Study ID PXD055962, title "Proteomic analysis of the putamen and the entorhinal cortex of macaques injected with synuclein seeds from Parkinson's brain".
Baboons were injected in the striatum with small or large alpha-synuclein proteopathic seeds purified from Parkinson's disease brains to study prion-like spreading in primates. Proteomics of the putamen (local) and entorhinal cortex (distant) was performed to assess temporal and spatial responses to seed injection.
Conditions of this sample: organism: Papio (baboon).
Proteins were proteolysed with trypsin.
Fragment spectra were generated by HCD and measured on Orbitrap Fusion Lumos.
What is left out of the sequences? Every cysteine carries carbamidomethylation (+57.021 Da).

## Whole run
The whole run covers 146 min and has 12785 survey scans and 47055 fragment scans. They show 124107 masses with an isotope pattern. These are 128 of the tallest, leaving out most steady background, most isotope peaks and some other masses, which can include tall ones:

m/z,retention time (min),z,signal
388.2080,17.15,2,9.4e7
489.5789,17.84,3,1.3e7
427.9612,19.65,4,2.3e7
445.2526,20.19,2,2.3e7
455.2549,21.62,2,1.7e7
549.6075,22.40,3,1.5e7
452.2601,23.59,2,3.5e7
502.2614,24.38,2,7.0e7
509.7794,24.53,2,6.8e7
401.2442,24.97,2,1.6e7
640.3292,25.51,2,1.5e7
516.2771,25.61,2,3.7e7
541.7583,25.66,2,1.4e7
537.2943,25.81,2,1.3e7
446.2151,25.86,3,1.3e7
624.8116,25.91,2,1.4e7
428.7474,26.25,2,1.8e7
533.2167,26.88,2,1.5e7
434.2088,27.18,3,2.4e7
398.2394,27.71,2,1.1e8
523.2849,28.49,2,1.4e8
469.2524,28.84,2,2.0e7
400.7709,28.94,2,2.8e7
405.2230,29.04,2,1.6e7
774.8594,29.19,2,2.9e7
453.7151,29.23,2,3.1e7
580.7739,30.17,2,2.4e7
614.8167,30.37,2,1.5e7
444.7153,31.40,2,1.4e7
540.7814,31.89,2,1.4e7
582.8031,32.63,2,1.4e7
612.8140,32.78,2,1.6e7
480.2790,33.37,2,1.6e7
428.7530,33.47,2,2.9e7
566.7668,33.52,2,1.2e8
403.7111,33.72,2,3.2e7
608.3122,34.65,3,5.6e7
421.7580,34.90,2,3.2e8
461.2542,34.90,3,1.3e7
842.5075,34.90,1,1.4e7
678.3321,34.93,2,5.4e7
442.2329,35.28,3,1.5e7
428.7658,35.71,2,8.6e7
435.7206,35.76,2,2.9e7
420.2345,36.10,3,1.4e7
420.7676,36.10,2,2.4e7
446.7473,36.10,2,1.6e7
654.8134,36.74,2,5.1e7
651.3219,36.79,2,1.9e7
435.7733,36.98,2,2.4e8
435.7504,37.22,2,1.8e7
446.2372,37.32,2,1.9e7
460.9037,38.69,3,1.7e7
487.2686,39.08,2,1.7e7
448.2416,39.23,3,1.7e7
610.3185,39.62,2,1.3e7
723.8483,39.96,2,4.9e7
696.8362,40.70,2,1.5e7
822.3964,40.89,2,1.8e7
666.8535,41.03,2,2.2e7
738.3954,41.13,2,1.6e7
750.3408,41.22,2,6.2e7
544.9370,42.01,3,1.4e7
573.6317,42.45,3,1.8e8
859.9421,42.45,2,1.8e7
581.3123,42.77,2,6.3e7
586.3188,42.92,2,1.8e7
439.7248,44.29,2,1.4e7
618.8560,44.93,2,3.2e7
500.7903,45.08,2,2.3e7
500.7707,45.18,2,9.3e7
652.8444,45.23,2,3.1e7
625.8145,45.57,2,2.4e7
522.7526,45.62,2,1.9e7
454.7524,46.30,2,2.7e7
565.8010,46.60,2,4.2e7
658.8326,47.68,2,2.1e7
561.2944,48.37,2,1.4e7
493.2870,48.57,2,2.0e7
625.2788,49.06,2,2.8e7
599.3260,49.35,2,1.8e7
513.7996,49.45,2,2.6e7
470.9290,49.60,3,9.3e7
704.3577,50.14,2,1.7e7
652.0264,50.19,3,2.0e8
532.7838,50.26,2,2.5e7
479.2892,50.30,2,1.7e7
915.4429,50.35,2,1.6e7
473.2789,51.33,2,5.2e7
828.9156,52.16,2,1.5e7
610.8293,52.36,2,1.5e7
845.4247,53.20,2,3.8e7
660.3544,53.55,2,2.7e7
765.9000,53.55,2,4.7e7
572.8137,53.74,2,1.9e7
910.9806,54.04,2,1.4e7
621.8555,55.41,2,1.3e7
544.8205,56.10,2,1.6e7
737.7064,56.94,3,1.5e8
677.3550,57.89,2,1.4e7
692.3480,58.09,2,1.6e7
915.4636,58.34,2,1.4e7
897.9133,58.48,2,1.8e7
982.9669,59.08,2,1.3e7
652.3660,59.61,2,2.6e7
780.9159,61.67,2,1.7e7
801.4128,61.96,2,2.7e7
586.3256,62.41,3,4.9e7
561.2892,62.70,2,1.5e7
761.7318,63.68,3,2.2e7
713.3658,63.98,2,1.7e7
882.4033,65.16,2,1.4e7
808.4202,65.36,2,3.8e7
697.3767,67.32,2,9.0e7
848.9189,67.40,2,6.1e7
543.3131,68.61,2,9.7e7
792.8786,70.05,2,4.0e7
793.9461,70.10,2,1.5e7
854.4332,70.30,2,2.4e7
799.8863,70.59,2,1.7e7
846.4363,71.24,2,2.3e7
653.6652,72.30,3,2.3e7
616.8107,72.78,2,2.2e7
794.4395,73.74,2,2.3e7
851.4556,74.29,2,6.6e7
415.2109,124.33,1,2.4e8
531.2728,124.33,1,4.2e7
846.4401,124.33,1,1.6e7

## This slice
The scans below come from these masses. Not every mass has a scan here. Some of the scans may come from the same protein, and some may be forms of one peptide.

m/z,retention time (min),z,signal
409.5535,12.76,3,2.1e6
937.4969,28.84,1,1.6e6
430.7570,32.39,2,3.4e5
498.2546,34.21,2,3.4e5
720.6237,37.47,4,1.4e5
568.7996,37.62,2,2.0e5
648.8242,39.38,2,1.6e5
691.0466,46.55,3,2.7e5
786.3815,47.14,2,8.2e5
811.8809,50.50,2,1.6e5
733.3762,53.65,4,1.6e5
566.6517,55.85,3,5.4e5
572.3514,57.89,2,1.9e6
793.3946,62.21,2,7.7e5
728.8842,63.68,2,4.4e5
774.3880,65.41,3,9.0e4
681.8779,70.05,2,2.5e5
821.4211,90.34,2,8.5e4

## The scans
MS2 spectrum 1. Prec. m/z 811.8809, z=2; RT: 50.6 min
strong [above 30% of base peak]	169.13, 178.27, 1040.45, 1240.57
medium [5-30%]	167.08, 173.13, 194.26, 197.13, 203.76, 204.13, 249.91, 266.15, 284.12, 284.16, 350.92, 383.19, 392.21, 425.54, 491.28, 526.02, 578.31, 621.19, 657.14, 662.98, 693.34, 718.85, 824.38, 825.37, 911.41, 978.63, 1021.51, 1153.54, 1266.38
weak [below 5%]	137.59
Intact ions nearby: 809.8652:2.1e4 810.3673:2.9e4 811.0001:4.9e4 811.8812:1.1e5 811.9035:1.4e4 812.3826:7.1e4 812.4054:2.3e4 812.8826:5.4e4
Assigned peaks: int. PV-CO = 169.13, int. PV = 197.13, y2 = 204.13, int. PVS-H2O = 266.15, b3 = 284.12, int. PVS = 284.16, b4 = 383.19, y4 = 392.21, y5 = 491.28, y6 = 578.31, y7 = 693.34, y14++ = 718.85, y8 = 824.38, y9 = 911.41, y10 = 1040.45, y11 = 1153.54, y12 = 1240.57
Shortlist:
- ADPVSLESMDSVSTGK (0.99)
Source protein: G protein regulated inducer of neurite outgrowth 1 (GPRIN1, A0A096NAL5, Papio anubis)

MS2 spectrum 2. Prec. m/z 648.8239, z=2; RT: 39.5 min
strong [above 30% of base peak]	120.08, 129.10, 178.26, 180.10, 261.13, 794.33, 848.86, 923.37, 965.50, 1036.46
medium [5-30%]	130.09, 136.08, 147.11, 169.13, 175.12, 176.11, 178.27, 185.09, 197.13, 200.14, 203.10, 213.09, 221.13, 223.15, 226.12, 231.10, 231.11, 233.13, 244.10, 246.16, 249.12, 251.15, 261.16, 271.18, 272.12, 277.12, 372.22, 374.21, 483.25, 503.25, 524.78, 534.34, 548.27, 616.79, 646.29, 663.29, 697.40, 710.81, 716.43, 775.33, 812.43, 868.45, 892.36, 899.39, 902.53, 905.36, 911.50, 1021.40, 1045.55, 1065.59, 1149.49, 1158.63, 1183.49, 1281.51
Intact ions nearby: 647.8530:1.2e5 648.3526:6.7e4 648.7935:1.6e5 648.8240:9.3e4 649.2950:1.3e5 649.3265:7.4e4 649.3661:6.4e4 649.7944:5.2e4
Assigned peaks: imm. F = 120.08, y1 = 175.12, a2 = 203.10, b2-H2O = 213.09, b2 = 231.10, y2-NH3 = 271.18, y9++ = 483.25, y10-H2O++ = 524.78, y8 = 868.45, y9 = 965.50
Shortlist:
- ETTPSSTFTGIR (0.75)
- other (0.25)
Source protein: Oxidation resistance protein 1 (OXR1, A0A2I3N8P9, Papio anubis), if the peptide is right

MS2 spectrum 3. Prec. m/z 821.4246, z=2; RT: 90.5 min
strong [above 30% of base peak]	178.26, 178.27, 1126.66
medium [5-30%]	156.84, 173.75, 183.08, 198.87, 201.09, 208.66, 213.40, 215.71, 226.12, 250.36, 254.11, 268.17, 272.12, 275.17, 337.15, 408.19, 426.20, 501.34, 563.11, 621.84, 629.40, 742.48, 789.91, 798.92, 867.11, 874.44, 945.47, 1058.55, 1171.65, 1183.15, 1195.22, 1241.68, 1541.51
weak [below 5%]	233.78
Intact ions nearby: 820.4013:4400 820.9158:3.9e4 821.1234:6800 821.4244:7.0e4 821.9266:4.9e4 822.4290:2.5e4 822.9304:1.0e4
Assigned peaks: b2-H2O = 183.08, b2 = 201.09, b3-H2O = 254.11, b3 = 272.12, y2 = 275.17, y4 = 501.34, y5 = 629.40, y6 = 742.48, y9 = 1126.66, y10 = 1241.68
Shortlist:
- [Acetyl]-GTAEDPTWLQLLQK (0.99)
Source protein: G protein regulated inducer of neurite outgrowth 1 (GPRIN1, A0A096NAL5, Papio anubis)

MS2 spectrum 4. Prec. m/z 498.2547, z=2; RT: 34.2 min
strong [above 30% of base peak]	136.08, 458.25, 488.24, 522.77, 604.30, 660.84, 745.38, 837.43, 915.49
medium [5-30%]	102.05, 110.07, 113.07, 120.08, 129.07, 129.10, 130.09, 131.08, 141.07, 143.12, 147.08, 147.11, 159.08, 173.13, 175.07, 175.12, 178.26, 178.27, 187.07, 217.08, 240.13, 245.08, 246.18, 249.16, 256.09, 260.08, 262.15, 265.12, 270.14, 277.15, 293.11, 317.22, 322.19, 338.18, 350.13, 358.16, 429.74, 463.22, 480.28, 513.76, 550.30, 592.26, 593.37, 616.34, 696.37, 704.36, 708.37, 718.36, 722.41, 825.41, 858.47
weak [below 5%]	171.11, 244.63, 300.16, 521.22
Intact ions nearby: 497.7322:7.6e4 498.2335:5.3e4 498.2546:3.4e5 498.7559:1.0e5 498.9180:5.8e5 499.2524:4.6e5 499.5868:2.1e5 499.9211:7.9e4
Assigned peaks: imm. E = 102.05, y1-H2O = 129.10, y1-NH3 = 130.09, a2 = 131.08, imm. Y = 136.08, b2-H2O = 141.07, y1 = 147.11, b2 = 159.08, y2 = 246.18, b3-H2O = 256.09, y3 = 317.22, y4 = 480.28, y5 = 593.37, y6 = 722.41, y7 = 837.43
Shortlist:
- GTDELYAVK (0.99)
Source protein: Protein kinase C (PRKCB, A0A8I5MXX9, Papio anubis)

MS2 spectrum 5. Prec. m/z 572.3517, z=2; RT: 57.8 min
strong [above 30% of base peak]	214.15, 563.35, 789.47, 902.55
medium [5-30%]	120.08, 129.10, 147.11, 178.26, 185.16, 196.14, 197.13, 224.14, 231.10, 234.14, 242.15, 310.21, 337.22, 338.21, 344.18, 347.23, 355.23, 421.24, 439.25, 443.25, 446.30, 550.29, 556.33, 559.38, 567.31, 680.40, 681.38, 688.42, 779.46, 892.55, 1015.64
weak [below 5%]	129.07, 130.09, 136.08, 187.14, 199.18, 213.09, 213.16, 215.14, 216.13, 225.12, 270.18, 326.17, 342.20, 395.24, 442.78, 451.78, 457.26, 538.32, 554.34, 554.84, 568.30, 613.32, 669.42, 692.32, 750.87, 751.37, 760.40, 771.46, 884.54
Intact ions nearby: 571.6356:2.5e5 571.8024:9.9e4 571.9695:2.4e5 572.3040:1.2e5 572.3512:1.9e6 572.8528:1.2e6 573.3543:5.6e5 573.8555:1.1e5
Assigned peaks: y1-H2O = 129.10, y1-NH3 = 130.09, y1 = 147.11, int. LV-CO = 185.16, int. IT-CO = 187.14, int. IT-H2O = 197.13, int. TE-H2O = 213.09, int. LV = 213.16, a2 = 214.15, int. IT = 215.14, y2-H2O = 216.13, b2-H2O = 224.14, b2-NH3 = 225.12, int. TE = 231.10, y2 = 234.14, b2 = 242.15, int. ITE-H2O = 326.17, b3-H2O = 337.22, b3-NH3 = 338.21, int. ELV = 342.20, int. ITE = 344.18, y3 = 347.23, b3 = 355.23, y7++ = 395.24, b4-NH3 = 439.25, y8-H2O++ = 442.78, int. TELV = 443.25, y4 = 446.30, y8++ = 451.78, int. LITE = 457.26, y5 = 559.38, parent-H2O++ = 563.35, b5-H2O = 567.31, b5-NH3 = 568.30, b6-H2O = 680.40, b6-NH3 = 681.38, y6 = 688.42, y7-H2O = 771.46, b7-H2O = 779.46, y7 = 789.47, y8-H2O = 884.54, b8-H2O = 892.55, y8 = 902.55, y9 = 1015.64
Shortlist:
- QLITELVISK (0.99)
Source protein: Synapsin-2 (SYN2, A0A096MUZ6, Papio anubis)

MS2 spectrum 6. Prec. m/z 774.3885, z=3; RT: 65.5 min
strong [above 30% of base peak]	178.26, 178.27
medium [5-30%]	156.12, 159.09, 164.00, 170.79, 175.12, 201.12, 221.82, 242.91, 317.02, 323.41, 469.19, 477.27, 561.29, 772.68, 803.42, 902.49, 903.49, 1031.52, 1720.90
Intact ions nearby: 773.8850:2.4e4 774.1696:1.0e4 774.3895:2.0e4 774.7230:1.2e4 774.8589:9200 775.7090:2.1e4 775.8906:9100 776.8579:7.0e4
Assigned peaks: -
Shortlist: no reliable match

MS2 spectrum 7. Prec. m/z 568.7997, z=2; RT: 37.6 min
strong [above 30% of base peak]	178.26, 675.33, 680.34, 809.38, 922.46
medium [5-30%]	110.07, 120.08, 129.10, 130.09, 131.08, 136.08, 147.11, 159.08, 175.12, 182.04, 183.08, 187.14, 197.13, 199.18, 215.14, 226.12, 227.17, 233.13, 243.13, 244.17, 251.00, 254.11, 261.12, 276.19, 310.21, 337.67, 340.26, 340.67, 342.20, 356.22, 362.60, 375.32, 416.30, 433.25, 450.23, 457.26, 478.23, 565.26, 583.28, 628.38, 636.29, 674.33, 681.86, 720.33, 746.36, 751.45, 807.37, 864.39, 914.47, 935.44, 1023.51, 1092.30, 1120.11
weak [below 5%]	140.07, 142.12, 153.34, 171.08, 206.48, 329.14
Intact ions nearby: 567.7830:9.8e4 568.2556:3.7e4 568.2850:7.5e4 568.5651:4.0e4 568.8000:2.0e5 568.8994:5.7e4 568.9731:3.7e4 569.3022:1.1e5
Assigned peaks: imm. Y = 136.08, y1 = 175.12, a2 = 187.14, b2-H2O = 197.13, b2 = 215.14, b3-H2O = 310.21, y6++ = 340.67, b4 = 457.26, y5 = 583.28, y6 = 680.34, y7 = 809.38, y8 = 922.46, y9 = 1023.51
Shortlist:
- ITIEPGTSYR (0.99)
Source protein: Receptor-type tyrosine-protein phosphatase delta (PTPRD, A0A8I5N5A8, Papio anubis)

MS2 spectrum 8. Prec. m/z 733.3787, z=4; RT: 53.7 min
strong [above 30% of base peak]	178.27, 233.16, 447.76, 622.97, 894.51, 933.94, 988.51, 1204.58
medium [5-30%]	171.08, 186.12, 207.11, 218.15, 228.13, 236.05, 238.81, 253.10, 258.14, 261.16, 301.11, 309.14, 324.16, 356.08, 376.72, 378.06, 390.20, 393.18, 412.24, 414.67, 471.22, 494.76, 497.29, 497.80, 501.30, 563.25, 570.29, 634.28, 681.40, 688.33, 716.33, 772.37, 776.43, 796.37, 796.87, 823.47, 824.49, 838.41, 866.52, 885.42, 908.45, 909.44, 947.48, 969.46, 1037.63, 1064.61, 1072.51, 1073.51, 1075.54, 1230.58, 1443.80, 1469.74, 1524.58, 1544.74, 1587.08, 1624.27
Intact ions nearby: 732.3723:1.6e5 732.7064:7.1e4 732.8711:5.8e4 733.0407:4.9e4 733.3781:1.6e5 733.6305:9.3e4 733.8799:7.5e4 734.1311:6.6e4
Assigned peaks: y2-H2O = 258.14, int. PPE = 324.16, b8++ = 376.72, b9++ = 412.24, b10++ = 447.76, b11++ = 497.29, y16+++ = 622.97, b7 = 681.40, y13++ = 772.37, b9 = 823.47, a10 = 866.52, y15++ = 885.42, b10 = 894.51, y16++ = 933.94, y17++ = 969.46, b12 = 1064.61
Shortlist:
- VRPGSALAAAVAPPEPSEPVRDVSWDEK (0.90)
Source protein: G protein regulated inducer of neurite outgrowth 1 (GPRIN1, A0A096NAL5, Papio anubis)

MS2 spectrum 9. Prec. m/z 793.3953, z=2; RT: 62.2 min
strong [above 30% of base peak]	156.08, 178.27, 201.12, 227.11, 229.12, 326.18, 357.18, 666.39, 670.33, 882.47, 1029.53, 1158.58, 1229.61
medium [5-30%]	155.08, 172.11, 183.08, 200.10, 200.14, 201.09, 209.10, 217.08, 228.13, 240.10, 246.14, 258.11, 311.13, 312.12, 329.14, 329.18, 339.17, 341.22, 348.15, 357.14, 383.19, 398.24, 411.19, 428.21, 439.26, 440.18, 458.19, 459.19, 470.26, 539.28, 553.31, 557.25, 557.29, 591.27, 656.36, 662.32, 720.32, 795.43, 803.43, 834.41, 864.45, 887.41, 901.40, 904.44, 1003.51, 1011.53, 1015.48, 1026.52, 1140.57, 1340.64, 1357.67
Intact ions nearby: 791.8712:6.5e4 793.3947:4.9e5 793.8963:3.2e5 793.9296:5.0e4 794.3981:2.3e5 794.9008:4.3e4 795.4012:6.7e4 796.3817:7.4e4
Assigned peaks: y1 = 156.08, int. QA-CO = 172.11, int. AE-H2O = 183.08, int. QA = 200.10, int. LN-CO = 200.14, int. AE = 201.09, a2 = 201.12, y2-H2O = 209.10, int. SE = 217.08, y2 = 227.11, int. LN = 228.13, b2 = 229.12, int. EQ-H2O = 240.10, int. EQ = 258.11, int. EQA-H2O = 311.13, y3 = 326.18, int. EQA = 329.14, a3 = 329.18, b3-H2O = 339.17, int. LNL = 341.22, int. AEF = 348.15, b3 = 357.18, int. NLVA = 398.24, b4-NH3 = 411.19, b4 = 428.21, y4 = 439.26, int. EQAE = 458.19, int. ELNL = 470.26, y5 = 553.31, b5 = 557.25, y6 = 666.39, y12-H2O++ = 670.33, y7 = 795.43, y8-H2O = 864.45, y8 = 882.47, y9-H2O = 1011.53, b9-H2O = 1015.48, y9 = 1029.53, y10-H2O = 1140.57, y10 = 1158.58, y11 = 1229.61, y12-NH3 = 1340.64, y12 = 1357.67
Shortlist:
- VEQAEFSELNLVAH (0.99)
Source protein: Synapsin-2 (SYN2, A0A096MUZ6, Papio anubis)

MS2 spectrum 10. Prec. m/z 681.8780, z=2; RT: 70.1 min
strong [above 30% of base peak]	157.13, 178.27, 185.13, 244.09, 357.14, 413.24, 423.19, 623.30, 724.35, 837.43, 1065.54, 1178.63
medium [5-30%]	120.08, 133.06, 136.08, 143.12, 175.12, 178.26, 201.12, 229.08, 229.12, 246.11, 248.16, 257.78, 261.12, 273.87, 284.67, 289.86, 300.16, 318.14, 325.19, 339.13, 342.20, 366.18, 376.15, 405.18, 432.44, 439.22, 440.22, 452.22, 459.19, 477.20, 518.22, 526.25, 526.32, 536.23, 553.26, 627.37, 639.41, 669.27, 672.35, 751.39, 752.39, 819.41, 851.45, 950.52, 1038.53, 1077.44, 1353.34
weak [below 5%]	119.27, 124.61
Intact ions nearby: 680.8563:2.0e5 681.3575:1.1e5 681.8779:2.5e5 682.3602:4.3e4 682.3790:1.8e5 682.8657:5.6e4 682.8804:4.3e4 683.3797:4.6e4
Assigned peaks: imm. Y = 136.08, a2 = 157.13, b2 = 185.13, int. ID-CO = 201.12, int. ID = 229.12, y2 = 248.16, int. PY = 261.12, int. IID = 342.20, int. PYD = 376.15, b4 = 413.24, int. TPYD = 477.20, y4 = 526.25, b5 = 526.32, y5 = 623.30, b6 = 639.41, y6 = 724.35, y7 = 837.43, y8 = 950.52, y9 = 1065.54, y10 = 1178.63
Shortlist:
- AIIDILTPYDTK (0.99)
Source protein: 1-phosphatidylinositol-5-phosphate 4-kinase (PIP4K2B, A0A8I5NL29, Papio anubis)

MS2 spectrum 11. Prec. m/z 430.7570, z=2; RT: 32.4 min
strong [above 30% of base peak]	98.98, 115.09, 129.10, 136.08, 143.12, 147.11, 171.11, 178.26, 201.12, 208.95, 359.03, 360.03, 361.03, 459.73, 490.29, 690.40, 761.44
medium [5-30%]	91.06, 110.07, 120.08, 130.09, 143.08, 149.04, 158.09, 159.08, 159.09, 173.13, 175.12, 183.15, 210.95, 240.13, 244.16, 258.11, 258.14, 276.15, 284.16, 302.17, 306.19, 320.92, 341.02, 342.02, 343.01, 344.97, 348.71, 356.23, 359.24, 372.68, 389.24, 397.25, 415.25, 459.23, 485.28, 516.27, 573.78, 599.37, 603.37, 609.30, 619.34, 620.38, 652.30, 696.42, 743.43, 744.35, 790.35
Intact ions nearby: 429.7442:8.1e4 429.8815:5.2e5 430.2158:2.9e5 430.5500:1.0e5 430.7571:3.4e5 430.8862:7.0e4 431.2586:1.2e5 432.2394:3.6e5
Assigned peaks: y1-H2O = 129.10, y1-NH3 = 130.09, a2 = 143.12, y1 = 147.11, b2 = 171.11, b3-H2O = 240.13, b3 = 258.14, y2 = 276.15, int. SLT-H2O = 284.16, int. SLT = 302.17, y3 = 389.24, int. SLTL = 415.25, y4 = 490.29, y5 = 603.37, y6 = 690.40, y7-H2O = 743.43, y7 = 761.44
Shortlist:
- VASLTLEK (0.99)
Source protein: G protein regulated inducer of neurite outgrowth 1 (GPRIN1, A0A096NAL5, Papio anubis)

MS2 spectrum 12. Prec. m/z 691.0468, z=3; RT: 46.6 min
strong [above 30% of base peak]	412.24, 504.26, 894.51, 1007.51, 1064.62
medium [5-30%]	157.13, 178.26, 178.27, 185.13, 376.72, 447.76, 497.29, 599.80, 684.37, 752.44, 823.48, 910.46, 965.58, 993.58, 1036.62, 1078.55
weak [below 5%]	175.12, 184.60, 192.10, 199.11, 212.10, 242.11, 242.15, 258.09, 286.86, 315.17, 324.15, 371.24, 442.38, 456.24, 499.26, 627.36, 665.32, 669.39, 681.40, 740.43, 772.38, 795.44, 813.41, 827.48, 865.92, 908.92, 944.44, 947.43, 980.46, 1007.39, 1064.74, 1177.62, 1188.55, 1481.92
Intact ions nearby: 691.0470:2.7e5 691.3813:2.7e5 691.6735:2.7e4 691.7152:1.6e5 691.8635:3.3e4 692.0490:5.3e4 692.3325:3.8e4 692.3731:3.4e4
Relative to scan 8, the neutral mass is about 859.37 Da lighter. The peaks in common include that scan's b7, b8++, b9, b9++, b10, b10++, b11++ and b12. Shifted by that mass, divided by the ion's charge: scan 8's y16++ to 504.26 (y9++ here).
Assigned peaks: int. AL-CO = 157.13, y1 = 175.12, int. AL = 185.13, int. PGS = 242.11, int. AAV = 242.15, int. PPE = 324.15, y3 = 371.24, b8++ = 376.72, b9++ = 412.24, b10++ = 447.76, b11++ = 497.29, y9++ = 504.26, b7 = 681.40, y6 = 684.37, b8 = 752.44, y7 = 813.41, b9 = 823.48, b10 = 894.51, y8 = 910.46, a11 = 965.58, b11 = 993.58, y9 = 1007.51, a12 = 1036.62, b12 = 1064.62, y10 = 1078.55, y11 = 1177.62
Shortlist:
- VRPGSALAAAVAPPEPSEPVR (0.99)
Source protein: G protein regulated inducer of neurite outgrowth 1 (GPRIN1, A0A096NAL5, Papio anubis)

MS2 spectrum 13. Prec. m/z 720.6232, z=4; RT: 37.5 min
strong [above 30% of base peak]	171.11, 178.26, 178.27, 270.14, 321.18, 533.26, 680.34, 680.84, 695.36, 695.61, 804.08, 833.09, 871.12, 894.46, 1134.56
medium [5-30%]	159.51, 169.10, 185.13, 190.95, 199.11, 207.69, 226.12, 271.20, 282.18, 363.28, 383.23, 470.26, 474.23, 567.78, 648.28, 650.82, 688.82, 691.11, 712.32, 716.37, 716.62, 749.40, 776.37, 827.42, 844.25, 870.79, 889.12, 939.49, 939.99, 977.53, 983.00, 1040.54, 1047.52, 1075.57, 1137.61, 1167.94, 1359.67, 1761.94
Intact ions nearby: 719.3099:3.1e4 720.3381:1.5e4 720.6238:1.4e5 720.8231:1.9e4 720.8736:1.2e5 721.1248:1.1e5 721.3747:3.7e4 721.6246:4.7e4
Assigned peaks: int. PA = 169.10, a2 = 171.11, int. AL = 185.13, b2 = 199.11, int. PQ = 226.12, b3 = 270.14, int. PAL = 282.18, y3 = 321.18, b4 = 383.23, b5 = 470.26, y5 = 533.26, y11++ = 567.78, y6 = 648.28, y13++ = 680.34, y13++ M+1 = 680.84, b7 = 695.36, parent-NH3++++ = 716.37, parent-NH3++++ M+1 = 716.62, y7 = 776.37, y22+++ = 804.08, y23+++ = 833.09, y24+++ = 870.79, y25+++ = 894.46, y10 = 1047.52, y11 = 1134.56, y13 = 1359.67
Shortlist:
- TPALSPQRPLTTQQ[Deamidated]PQSGTLKDPDSSK (0.30)
- TPALSPQRPLTTQ[Deamidated]QPQSGTLKDPDSSK (0.25)
- TPALSPQ[Deamidated]RPLTTQQPQSGTLKDPDSSK (0.25)
- other (0.20)
Source protein: Synapsin-2 (SYN2, A0A096MUZ6, Papio anubis), if the peptide is right

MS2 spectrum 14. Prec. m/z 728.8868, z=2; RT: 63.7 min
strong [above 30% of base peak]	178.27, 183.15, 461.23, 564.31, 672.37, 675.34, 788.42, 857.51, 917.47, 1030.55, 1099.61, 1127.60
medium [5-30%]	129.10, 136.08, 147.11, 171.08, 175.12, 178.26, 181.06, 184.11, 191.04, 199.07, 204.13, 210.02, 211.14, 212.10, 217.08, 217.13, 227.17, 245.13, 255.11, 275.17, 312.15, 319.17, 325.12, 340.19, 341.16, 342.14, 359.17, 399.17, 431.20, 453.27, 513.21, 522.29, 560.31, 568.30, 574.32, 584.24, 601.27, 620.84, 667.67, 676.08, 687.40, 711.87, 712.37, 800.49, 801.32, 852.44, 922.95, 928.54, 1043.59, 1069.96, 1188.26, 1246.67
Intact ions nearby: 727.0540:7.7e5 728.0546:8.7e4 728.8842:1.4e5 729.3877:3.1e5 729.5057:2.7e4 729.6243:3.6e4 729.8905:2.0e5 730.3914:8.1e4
Assigned peaks: y1 = 175.12, b2-H2O = 199.07, b2 = 217.08, b3-H2O = 312.15, y3 = 319.17, int. PIE = 340.19, int. LPIE = 453.27, b5-H2O = 522.29, y5 = 560.31, y10++ = 564.31, int. PIEID = 568.30, y11++ = 620.84, y6 = 675.34, y7 = 788.42, y8 = 917.47, y9 = 1030.55, y10 = 1127.60
Shortlist:
- ESLPIEIDQLSGR (0.99)
Source protein: Oxidation resistance protein 1 (OXR1, A0A2I3N8P9, Papio anubis)

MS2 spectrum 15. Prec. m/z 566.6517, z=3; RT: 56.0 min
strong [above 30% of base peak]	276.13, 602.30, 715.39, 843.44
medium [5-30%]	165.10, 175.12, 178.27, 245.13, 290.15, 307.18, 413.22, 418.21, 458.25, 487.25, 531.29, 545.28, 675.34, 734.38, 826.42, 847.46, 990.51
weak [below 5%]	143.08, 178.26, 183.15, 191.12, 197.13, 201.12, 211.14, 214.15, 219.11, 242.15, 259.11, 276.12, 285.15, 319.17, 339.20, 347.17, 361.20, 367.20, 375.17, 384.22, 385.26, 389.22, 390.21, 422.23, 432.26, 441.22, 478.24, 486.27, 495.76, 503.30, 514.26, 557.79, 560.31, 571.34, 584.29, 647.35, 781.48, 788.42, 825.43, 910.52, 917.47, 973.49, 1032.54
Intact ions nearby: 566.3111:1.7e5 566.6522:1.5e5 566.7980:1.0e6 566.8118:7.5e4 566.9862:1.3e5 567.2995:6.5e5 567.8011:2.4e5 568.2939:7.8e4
Against scan 14, this peptide measures about 241.17 Da heavier. The peaks in common include scan 14's y1, y3, y5, y6, y7 and y8.
Assigned peaks: y1 = 175.12, y3 = 319.17, y4 = 432.26, b9-H2O++ = 503.30, y5 = 560.31, b5 = 571.34, y6 = 675.34, b7 = 781.48, y7 = 788.42, b8 = 910.52, y8 = 917.47
Shortlist:
- IKESLPIEIDQLSGR (0.90)
Source protein: Oxidation resistance protein 1 (OXR1, A0A2I3N8P9, Papio anubis)
Probably co-isolated: AAFQLGSPWR [z=2] - b2 = 143.08, b3 = 290.15, y2 = 361.20, b4 = 418.21, y3 = 458.25, b5 = 531.29, y4 = 545.28, y5 = 602.30, y6 = 715.39, y7 = 843.44, y8 = 990.51

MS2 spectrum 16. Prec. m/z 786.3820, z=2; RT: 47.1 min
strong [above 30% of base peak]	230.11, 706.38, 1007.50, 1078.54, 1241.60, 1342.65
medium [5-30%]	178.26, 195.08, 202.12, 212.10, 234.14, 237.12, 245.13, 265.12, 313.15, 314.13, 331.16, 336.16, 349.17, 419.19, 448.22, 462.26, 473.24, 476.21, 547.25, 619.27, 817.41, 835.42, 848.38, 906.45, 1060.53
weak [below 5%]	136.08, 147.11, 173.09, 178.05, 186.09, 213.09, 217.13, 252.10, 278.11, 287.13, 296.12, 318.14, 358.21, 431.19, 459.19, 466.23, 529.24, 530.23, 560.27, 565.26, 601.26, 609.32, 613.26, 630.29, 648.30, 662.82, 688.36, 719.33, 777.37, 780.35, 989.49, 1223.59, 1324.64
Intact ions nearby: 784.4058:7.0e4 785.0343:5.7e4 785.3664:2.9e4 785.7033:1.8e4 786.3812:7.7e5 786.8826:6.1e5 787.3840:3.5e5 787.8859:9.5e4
Assigned peaks: imm. Y = 136.08, y1 = 147.11, int. AT = 173.09, a2 = 202.12, b2-H2O = 212.10, b2-NH3 = 213.09, int. PF-CO = 217.13, b2 = 230.11, y2 = 234.14, int. TY-CO = 237.12, int. PF = 245.13, int. TY = 265.12, b3-H2O = 313.15, b3-NH3 = 314.13, int. TYA-H2O = 318.14, b3 = 331.16, int. TYA = 336.16, y3 = 349.17, int. PFI = 358.21, y4 = 462.26, int. PFID = 473.24, b4-H2O = 476.21, b5-H2O = 547.25, int. PFIDS = 560.27, b5 = 565.26, y5 = 609.32, b6-H2O = 648.30, y12-H2O++ = 662.82, y6-H2O = 688.36, y6 = 706.38, b7-H2O = 719.33, parent-H2O++ = 777.37, y7-H2O = 817.41, y7 = 835.42, b8-H2O = 848.38, y8 = 906.45, y9-H2O = 989.49, y9 = 1007.50, y10-H2O = 1060.53, y10 = 1078.54, b11 = 1223.59, y11 = 1241.60, y12-H2O = 1324.64, y12 = 1342.65
Shortlist:
- TQTYATAEPFIDSK (0.99)
Source protein: Synapsin-2 (SYN2, A0A096MUZ6, Papio anubis)

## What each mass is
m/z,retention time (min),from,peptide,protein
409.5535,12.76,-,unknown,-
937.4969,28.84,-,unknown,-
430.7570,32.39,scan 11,VASLTLEK,GPRIN1
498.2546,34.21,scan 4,GTDELYAVK,PRKCB
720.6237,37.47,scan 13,TPALSPQRPLTTQQ[Deamidated]PQSGTLKDPDSSK (only a guess),"SYN2, if the peptide is right"
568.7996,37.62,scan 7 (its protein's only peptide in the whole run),ITIEPGTSYR,PTPRD (rests on one peptide)
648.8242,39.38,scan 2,ETTPSSTFTGIR (uncertain),"OXR1, if the peptide is right"
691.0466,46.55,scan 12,VRPGSALAAAVAPPEPSEPVR,GPRIN1
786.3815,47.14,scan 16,TQTYATAEPFIDSK,SYN2
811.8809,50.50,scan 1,ADPVSLESMDSVSTGK,GPRIN1
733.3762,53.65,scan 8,VRPGSALAAAVAPPEPSEPVRDVSWDEK,GPRIN1
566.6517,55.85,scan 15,IKESLPIEIDQLSGR,OXR1
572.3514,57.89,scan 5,QLITELVISK,SYN2
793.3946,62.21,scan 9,VEQAEFSELNLVAH,SYN2
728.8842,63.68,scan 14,ESLPIEIDQLSGR,OXR1
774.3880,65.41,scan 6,unknown,-
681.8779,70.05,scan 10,AIIDILTPYDTK,PIP4K2B
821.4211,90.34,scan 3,[Acetyl]-GTAEDPTWLQLLQK,GPRIN1

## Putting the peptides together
- Scans 1, 3, 8, 11 and 12: 5 peptides of G protein regulated inducer of neurite outgrowth 1 (GPRIN1, A0A096NAL5, Papio anubis). These scans cover residues 2-15, 297-312, 711-718 and 896-923 of its 1013 residues.
- Scans 5, 9 and 16: 3 peptides of Synapsin-2 (SYN2, A0A096MUZ6, Papio anubis). These scans cover residues 145-158, 300-313 and 406-415 of its 584 residues. Scan 13 may belong here too.
- Scans 14 and 15: 2 peptides of Oxidation resistance protein 1 (OXR1, A0A2I3N8P9, Papio anubis). These scans cover residues 281-295 of its 873 residues. Scan 2 may belong here too.